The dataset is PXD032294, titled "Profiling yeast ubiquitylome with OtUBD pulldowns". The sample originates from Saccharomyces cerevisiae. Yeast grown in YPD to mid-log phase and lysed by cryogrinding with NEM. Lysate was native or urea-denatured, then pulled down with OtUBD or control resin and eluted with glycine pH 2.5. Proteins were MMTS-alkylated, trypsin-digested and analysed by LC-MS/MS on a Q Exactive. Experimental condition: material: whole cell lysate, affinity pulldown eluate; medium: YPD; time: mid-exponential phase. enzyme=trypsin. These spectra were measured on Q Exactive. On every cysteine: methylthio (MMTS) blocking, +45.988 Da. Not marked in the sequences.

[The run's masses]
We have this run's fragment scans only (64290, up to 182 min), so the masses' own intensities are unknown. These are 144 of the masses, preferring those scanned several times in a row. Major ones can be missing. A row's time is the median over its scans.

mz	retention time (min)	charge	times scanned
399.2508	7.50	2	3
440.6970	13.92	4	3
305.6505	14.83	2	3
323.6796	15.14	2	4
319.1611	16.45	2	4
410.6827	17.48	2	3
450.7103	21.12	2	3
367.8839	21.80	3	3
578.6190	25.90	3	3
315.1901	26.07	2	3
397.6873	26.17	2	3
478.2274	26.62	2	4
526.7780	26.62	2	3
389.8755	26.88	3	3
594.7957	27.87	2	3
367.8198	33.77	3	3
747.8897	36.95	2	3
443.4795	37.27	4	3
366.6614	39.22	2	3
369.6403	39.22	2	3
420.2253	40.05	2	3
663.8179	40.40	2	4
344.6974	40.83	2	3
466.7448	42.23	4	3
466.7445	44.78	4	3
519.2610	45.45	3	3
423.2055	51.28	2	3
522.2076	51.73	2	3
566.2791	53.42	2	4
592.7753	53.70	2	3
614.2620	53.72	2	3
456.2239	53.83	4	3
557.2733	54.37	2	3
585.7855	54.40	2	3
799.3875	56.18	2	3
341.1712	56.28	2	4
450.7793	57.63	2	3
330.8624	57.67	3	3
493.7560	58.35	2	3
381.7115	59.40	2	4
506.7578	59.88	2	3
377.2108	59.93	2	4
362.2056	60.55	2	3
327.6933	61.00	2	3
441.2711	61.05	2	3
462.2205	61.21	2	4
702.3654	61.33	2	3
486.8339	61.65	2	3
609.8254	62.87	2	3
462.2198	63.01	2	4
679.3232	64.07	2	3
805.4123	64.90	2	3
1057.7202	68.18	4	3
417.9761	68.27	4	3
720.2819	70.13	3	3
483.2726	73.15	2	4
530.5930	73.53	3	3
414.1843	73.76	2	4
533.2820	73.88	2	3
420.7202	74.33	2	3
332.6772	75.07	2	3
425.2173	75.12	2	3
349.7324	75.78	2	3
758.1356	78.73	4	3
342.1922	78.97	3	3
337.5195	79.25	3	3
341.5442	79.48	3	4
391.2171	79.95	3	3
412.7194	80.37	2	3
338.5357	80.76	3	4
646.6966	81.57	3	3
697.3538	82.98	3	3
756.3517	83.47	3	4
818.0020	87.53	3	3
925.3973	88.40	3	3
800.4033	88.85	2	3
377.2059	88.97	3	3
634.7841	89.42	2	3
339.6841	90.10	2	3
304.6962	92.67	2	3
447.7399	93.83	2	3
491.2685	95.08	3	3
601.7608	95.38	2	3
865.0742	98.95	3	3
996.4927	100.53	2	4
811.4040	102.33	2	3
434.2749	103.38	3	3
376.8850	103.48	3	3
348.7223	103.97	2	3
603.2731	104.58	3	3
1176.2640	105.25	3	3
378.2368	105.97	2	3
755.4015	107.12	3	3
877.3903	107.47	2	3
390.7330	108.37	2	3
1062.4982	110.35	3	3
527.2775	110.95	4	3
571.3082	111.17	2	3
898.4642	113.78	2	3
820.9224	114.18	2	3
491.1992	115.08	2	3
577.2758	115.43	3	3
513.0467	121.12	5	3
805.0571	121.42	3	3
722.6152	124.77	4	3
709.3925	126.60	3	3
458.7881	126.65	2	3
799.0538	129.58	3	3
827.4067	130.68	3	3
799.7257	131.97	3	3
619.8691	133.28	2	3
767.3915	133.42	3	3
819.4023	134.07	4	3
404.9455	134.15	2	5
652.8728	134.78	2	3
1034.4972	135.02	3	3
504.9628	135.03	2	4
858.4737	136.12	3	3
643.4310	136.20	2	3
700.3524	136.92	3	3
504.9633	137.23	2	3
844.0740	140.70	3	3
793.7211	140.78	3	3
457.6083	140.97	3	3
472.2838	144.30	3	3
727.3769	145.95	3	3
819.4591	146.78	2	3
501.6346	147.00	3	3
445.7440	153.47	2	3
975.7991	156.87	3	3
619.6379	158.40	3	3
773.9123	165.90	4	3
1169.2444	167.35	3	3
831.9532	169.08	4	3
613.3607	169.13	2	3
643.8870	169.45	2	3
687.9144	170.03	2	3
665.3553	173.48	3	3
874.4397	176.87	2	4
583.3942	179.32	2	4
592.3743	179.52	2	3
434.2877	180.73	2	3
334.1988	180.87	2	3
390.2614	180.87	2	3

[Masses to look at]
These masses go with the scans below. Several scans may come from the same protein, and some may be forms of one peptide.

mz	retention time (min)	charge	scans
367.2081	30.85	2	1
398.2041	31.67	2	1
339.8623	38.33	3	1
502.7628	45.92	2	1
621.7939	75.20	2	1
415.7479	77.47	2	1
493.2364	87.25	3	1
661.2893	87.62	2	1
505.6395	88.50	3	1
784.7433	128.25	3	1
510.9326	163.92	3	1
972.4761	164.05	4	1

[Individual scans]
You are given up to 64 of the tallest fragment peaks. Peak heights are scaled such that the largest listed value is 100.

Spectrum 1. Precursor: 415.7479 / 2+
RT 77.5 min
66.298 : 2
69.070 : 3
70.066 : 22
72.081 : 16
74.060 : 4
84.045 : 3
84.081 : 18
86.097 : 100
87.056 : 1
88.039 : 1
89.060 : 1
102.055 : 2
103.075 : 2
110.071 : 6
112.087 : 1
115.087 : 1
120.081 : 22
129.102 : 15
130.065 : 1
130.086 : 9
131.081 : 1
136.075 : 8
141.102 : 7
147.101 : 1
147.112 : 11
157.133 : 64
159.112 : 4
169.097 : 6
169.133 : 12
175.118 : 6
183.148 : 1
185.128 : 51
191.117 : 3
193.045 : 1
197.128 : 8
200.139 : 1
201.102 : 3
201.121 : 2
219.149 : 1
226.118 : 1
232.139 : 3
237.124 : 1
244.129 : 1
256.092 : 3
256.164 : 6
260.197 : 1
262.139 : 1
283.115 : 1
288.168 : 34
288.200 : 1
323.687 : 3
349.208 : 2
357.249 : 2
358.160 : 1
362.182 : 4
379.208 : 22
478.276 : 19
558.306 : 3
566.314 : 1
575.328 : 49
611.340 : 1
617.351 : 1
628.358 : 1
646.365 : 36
Candidate sequences:
- AIAPVFGR | 99%
Marked peaks: imm. P = 70.066, imm. V = 72.081, imm. L/I = 86.097, imm. R-NH3 = 112.087, imm. F = 120.081, internal AP-CO = 141.102, a2 = 157.133, internal AP = 169.097, internal PV-CO = 169.133, y1 = 175.118, b2 = 185.128, internal PV = 197.128, y2 = 232.139, b3 = 256.164, y5(2+) = 288.168, y6(2+) = 323.687, y3-NH3 = 362.182, y3 = 379.208, y4 = 478.276, y5-NH3 = 558.306, y5 = 575.328, y6 = 646.365

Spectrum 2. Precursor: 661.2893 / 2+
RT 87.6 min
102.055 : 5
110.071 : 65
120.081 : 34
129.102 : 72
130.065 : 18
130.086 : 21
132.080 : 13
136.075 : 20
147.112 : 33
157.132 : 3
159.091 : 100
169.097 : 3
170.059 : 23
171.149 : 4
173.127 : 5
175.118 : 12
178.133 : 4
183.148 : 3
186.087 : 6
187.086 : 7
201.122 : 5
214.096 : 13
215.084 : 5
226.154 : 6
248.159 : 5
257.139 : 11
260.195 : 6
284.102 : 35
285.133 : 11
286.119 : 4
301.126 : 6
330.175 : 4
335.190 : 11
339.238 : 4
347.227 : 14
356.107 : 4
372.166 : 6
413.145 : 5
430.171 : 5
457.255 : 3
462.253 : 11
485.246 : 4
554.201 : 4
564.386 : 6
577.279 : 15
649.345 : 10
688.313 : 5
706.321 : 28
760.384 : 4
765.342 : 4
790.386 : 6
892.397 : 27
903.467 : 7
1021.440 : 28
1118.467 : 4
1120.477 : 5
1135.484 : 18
Candidate sequences:
- WNEWEDDSIK | 99%
Marked peaks: imm. E = 102.055, y1-H2O = 129.102, y1-NH3 = 130.086, y1 = 147.112, imm. W = 159.091, internal SI-CO = 173.127, internal SI = 201.122, y2 = 260.195, b2-NH3 = 284.102, b2 = 301.126, y3 = 347.227, b3-NH3 = 413.145, b3 = 430.171, y4 = 462.253, y5 = 577.279, y6-H2O = 688.313, y6 = 706.321, y7 = 892.397, y8 = 1021.440, y9-NH3 = 1118.467, y9 = 1135.484

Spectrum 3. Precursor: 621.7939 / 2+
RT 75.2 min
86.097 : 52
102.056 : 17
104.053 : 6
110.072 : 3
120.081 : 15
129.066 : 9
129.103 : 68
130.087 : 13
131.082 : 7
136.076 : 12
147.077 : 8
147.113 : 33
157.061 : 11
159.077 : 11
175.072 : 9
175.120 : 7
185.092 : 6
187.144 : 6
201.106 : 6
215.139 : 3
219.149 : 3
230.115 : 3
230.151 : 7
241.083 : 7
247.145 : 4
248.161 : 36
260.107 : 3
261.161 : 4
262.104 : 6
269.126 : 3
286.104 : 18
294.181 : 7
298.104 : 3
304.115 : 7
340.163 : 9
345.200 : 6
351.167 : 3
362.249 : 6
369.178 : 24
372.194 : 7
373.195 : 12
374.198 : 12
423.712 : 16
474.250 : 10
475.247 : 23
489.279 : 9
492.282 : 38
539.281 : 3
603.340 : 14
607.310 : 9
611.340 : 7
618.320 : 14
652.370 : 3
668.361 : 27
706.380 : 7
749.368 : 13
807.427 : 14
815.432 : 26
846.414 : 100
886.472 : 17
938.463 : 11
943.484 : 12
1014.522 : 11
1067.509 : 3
Candidate sequences:
- (pyro)-QEGVPMENTVR | 95%
Marked peaks: imm. E = 102.056, imm. M = 104.053, y1 = 175.120, b2 = 241.083, b3 = 298.104, y7(2+) = 423.712, y4 = 489.279, y5 = 618.320, y6 = 749.368, y7 = 846.414
Further peaks fit a co-eluting peptide: SSEMTVDPTFK [z=2] - y1 = 147.113, b2 = 175.072, y2 = 294.181, b3 = 304.115, y4 = 492.282, y5 = 607.310, y6 = 706.380, y7 = 807.427, y8 = 938.463, y9 = 1067.509

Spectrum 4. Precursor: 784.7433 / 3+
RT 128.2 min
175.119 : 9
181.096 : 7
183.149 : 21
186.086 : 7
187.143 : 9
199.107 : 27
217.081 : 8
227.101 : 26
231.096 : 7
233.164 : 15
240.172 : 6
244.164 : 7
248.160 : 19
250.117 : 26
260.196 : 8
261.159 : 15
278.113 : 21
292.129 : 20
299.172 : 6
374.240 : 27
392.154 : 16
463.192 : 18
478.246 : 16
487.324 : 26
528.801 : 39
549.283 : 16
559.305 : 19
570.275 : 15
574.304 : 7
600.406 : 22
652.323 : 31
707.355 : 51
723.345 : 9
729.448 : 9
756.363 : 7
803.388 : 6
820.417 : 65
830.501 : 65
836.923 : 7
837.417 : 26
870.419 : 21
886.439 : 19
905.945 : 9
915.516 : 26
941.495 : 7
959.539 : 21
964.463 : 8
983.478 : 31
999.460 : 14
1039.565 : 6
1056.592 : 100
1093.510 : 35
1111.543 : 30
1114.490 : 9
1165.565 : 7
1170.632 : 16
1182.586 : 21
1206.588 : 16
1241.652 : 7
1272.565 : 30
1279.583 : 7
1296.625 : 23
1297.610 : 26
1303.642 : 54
Candidate sequences:
- KFSLNTEYQANPETELINLK | 99%
Marked peaks: internal AN = 186.086, internal PE-CO = 199.107, internal PE = 227.101, internal TE = 231.096, y4(2+) = 244.164, y2 = 260.196, internal YQ = 292.129, y3 = 374.240, y4 = 487.324, y9(2+) = 528.801, internal PETEL = 570.275, y5 = 600.406, y6 = 729.448, b7-NH3 = 803.388, b7 = 820.417, y7 = 830.501, y8 = 959.539, b8 = 983.478, y9-NH3 = 1039.565, y9 = 1056.592, b9-H2O = 1093.510, b9 = 1111.543, b10-NH3 = 1165.565, y10 = 1170.632, b10 = 1182.586, y11 = 1241.652, b11-NH3 = 1279.583, b11 = 1296.625

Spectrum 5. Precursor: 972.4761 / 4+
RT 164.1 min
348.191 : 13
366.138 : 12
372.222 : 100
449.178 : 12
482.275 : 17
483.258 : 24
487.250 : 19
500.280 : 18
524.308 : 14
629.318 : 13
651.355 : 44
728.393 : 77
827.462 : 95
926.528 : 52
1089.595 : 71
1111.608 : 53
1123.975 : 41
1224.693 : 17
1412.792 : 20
Candidate sequences:
- FLSEAIMNEYGHEDYFN(deam)NALLSTLNAVVVEQPQK selected as M+2 | 30%
- FLSEAIMN(deam)EYGHEDYFNNALLSTLNAVVVEQPQK selected as M+2 | 30%
- FLSEAIMNEYGHEDYFNN(deam)ALLSTLNAVVVEQPQK selected as M+2 | 20%
- FLSEAIMNEYGHEDYFNNALLSTLNAVVVEQPQK selected as M+3 | 10%
Marked peaks (top candidate): b3 = 348.191, y3 = 372.222, y4-H2O = 482.275, y4-NH3 = 483.258, y4 = 500.280, y5 = 629.318, y6 = 728.393, y7 = 827.462, y8 = 926.528, y10 = 1111.608, b19(2+) = 1123.975, y11 = 1224.693

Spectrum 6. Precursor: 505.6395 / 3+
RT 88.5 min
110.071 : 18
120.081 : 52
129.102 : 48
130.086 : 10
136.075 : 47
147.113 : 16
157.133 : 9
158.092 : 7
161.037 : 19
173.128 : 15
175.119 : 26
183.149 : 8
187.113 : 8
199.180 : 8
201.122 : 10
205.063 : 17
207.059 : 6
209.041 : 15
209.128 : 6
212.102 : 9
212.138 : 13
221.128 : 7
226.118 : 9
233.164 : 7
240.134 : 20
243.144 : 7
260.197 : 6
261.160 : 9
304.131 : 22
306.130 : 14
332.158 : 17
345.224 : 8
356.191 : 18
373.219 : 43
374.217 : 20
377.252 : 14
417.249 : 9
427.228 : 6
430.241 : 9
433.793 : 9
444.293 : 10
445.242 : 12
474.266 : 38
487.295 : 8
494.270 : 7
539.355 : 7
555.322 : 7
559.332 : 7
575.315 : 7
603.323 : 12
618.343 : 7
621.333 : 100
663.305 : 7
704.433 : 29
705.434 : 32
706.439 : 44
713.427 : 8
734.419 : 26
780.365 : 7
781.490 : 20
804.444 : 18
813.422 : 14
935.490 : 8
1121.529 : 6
Candidate sequences:
- NKKPISLIFTPTR | 98%
Marked peaks: imm. F = 120.081, y1-NH3 = 158.092, y1 = 175.119, y3(2+) = 187.113, b2-NH3 = 226.118, b2 = 243.144, y3-NH3 = 356.191, y3 = 373.219, y4 = 474.266, y5-H2O = 603.323, y5 = 621.333, y6 = 734.419, b7 = 781.490

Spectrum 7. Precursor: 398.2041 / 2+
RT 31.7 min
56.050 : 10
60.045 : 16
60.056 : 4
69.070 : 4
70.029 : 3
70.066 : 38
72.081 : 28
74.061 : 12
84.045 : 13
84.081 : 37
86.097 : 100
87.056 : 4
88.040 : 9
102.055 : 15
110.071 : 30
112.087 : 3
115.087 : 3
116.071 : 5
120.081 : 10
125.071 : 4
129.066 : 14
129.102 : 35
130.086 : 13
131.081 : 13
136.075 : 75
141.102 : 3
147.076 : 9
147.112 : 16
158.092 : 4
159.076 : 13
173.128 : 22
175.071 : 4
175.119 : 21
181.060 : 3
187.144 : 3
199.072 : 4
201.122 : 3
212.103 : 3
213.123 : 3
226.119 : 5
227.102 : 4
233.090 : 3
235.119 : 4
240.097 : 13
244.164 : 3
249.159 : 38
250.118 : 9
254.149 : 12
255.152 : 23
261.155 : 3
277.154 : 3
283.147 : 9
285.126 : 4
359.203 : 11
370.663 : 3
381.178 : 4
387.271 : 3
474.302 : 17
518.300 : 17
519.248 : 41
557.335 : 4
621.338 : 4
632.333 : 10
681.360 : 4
Candidate sequences:
- SSM(ox)SLVR | 75%
Marked peaks: a1 = 60.045, imm. V = 72.081, imm. L/I = 86.097, imm. R-NH3 = 112.087, a2 = 147.076, y1-NH3 = 158.092, b2 = 175.071, y1 = 175.119, y3 = 387.271, y4 = 474.302, y5 = 621.338

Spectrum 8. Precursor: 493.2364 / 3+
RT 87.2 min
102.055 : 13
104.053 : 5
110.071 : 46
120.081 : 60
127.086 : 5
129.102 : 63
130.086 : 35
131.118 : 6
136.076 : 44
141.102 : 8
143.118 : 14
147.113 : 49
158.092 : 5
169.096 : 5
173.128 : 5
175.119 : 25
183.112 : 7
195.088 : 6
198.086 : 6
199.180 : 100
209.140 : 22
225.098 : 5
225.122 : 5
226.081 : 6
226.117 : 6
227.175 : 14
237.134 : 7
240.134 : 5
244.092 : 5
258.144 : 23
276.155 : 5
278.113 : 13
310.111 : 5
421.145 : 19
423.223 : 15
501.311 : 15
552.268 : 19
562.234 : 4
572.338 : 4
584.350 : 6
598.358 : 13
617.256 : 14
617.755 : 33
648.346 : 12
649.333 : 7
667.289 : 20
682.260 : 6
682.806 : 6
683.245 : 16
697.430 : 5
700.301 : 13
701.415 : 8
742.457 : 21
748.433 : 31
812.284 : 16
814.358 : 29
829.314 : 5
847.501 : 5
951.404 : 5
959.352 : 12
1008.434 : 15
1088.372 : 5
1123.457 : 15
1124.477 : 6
Candidate sequences:
- LLQDGHFDEFEK | 99%
Marked peaks: imm. E = 102.055, imm. H = 110.071, imm. F = 120.081, y1-H2O = 129.102, y1-NH3 = 130.086, y1 = 147.113, internal GH = 195.088, a2 = 199.180, b2 = 227.175, internal QD = 244.092, y2-H2O = 258.144, y2 = 276.155, internal DGH = 310.111, y3 = 423.223, y4 = 552.268, y9(2+) = 562.234, y10-H2O(2+) = 617.256, y10-NH3(2+) = 617.755, y5 = 667.289, y11(2+) = 682.806, y6 = 814.358, y7 = 951.404, y8 = 1008.434, y9 = 1123.457

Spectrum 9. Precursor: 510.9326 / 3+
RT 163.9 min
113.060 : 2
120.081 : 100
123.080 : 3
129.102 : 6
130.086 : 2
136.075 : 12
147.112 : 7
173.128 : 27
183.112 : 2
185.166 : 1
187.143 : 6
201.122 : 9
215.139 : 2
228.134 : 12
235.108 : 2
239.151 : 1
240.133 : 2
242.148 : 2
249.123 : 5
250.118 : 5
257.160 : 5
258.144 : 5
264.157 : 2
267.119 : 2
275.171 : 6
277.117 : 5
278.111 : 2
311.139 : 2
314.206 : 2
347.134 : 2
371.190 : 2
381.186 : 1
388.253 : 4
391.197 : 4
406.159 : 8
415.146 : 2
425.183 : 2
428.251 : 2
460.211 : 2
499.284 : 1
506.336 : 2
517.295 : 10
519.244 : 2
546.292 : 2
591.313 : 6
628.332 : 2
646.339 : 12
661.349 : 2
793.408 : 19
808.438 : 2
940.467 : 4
Candidate sequences:
- SIINYFFEELQK | 99%
Marked peaks: imm. F = 120.081, y1-H2O = 129.102, y1-NH3 = 130.086, imm. Y = 136.075, y1 = 147.112, a2 = 173.128, b2-H2O = 183.112, b2 = 201.122, internal IN = 228.134, internal LQ = 242.148, internal FE-CO = 249.123, internal NY-CO = 250.118, y2-H2O = 257.160, y2-NH3 = 258.144, y2 = 275.171, internal FE = 277.117, internal NY = 278.111, internal YF = 311.139, b3 = 314.206, internal ELQ = 371.190, y3 = 388.253, internal INY = 391.197, internal FEE = 406.159, internal NYF = 425.183, b4 = 428.251, y4-H2O = 499.284, y4 = 517.295, internal FEEL = 519.244, b5 = 591.313, y5-H2O = 628.332, y5 = 646.339, y6 = 793.408, y7 = 940.467

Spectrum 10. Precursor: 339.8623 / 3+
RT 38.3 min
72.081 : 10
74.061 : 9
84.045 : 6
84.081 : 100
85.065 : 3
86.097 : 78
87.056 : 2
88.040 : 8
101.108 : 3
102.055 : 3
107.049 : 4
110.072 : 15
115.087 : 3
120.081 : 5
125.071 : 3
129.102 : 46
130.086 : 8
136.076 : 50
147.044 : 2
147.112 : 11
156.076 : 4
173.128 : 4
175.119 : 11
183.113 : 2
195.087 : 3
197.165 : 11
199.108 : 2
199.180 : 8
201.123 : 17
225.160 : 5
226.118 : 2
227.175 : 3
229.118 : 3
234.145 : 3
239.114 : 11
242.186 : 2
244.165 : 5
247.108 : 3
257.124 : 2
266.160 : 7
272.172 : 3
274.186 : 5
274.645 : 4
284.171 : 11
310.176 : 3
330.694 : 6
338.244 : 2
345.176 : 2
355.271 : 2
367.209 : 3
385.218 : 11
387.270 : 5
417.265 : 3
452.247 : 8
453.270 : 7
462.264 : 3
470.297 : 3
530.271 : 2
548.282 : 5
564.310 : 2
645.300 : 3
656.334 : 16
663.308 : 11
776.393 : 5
Candidate sequences:
- KILDYTHK | 99%
Marked peaks: y1(2+) = 74.061, imm. K-NH3 = 84.081, imm. L/I = 86.097, imm. D = 88.040, a1 = 101.108, imm. H = 110.072, y1-H2O = 129.102, y1-NH3 = 130.086, imm. Y = 136.076, y1 = 147.112, internal IL-CO = 199.180, internal LD-CO = 201.123, b2-NH3 = 225.160, internal IL = 227.175, internal LD = 229.118, internal TH = 239.114, b2 = 242.186, y2-H2O = 266.160, y4(2+) = 274.645, y2 = 284.171, b3-NH3 = 338.244, b3 = 355.271, y3-H2O = 367.209, y3 = 385.218, b4-NH3 = 453.270, b4 = 470.297, y4-H2O = 530.271, y4 = 548.282, y5-H2O = 645.300, y5 = 663.308, y6 = 776.393

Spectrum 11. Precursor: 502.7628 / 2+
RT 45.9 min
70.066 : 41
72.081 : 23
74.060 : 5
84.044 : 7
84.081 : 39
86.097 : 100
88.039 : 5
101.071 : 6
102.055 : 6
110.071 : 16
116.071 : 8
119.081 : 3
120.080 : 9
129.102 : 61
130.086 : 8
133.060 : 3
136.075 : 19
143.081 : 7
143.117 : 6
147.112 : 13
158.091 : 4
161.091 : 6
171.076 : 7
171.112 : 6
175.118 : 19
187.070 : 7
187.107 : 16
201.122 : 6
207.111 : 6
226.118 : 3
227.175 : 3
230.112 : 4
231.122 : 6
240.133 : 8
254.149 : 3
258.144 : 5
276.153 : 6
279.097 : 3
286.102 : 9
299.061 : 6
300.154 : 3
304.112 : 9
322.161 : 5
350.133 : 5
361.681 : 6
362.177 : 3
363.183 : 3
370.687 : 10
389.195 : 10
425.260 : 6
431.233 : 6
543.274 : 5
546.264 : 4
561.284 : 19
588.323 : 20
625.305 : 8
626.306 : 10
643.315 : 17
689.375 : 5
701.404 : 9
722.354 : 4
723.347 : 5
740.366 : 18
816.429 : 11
Candidate sequences:
- STDIYIHR | 99%
Marked peaks: imm. T = 74.060, imm. L/I = 86.097, imm. D = 88.039, imm. H = 110.071, imm. Y = 136.075, y1-NH3 = 158.091, a2 = 161.091, b2-H2O = 171.076, y1 = 175.118, b3-H2O = 286.102, b3 = 304.112, y3 = 425.260, y4 = 588.323, y5 = 701.404, y6 = 816.429

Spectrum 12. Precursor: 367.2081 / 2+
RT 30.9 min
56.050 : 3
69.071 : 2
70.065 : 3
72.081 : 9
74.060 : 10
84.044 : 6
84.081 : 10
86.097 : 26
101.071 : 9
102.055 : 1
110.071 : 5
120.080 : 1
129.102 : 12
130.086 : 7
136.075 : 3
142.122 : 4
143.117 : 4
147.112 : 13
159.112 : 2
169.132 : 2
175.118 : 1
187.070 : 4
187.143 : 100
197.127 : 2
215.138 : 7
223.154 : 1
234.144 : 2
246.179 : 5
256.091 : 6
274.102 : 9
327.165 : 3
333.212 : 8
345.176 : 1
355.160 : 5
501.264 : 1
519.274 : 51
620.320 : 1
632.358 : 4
Candidate sequences:
- TIGESVK | 98%
Marked peaks: imm. V = 72.081, a1 = 74.060, imm. E-H2O = 84.044, imm. K-NH3 = 84.081, imm. L/I = 86.097, imm. E = 102.055, y1-H2O = 129.102, y1-NH3 = 130.086, y1 = 147.112, internal GE = 187.070, a2 = 187.143, b2-H2O = 197.127, b2 = 215.138, y2 = 246.179, internal GES-H2O = 256.091, internal GES = 274.102, y3 = 333.212, y5-H2O = 501.264, y5 = 519.274, y6 = 632.358

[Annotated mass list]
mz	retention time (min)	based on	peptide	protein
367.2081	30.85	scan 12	TIGESVK	STO1
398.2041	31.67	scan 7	SSM(ox)SLVR (uncertain)	SUC2, if the peptide is right
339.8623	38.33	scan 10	KILDYTHK	STO1
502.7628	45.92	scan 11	STDIYIHR	MAK5
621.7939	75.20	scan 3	(pyro)-QEGVPMENTVR	STO1
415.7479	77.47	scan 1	AIAPVFGR	STO1
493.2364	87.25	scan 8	LLQDGHFDEFEK	MAK5
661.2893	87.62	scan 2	WNEWEDDSIK	STO1
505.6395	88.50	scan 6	NKKPISLIFTPTR	MAK5
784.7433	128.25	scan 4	KFSLNTEYQANPETELINLK	SUC2
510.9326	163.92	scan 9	SIINYFFEELQK	STO1
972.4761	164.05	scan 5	FLSEAIMNEYGHEDYFN(deam)NALLSTLNAVVVEQPQK selected as M+2 (uncertain)	STO1

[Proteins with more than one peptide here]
- Scans 1, 2, 3, 5, 9, 10 and 12: 7 peptides of Nuclear cap-binding protein complex subunit 1 (STO1, P34160). These scans cover residues 45-51, 59-92, 113-124, 453-460, 497-506 and 585-603 of its 861 residues.
- Scans 6, 8 and 11: 3 peptides of ATP-dependent RNA helicase MAK5 (MAK5, P38112). These scans cover residues 241-253, 338-349 and 559-566 of its 773 residues.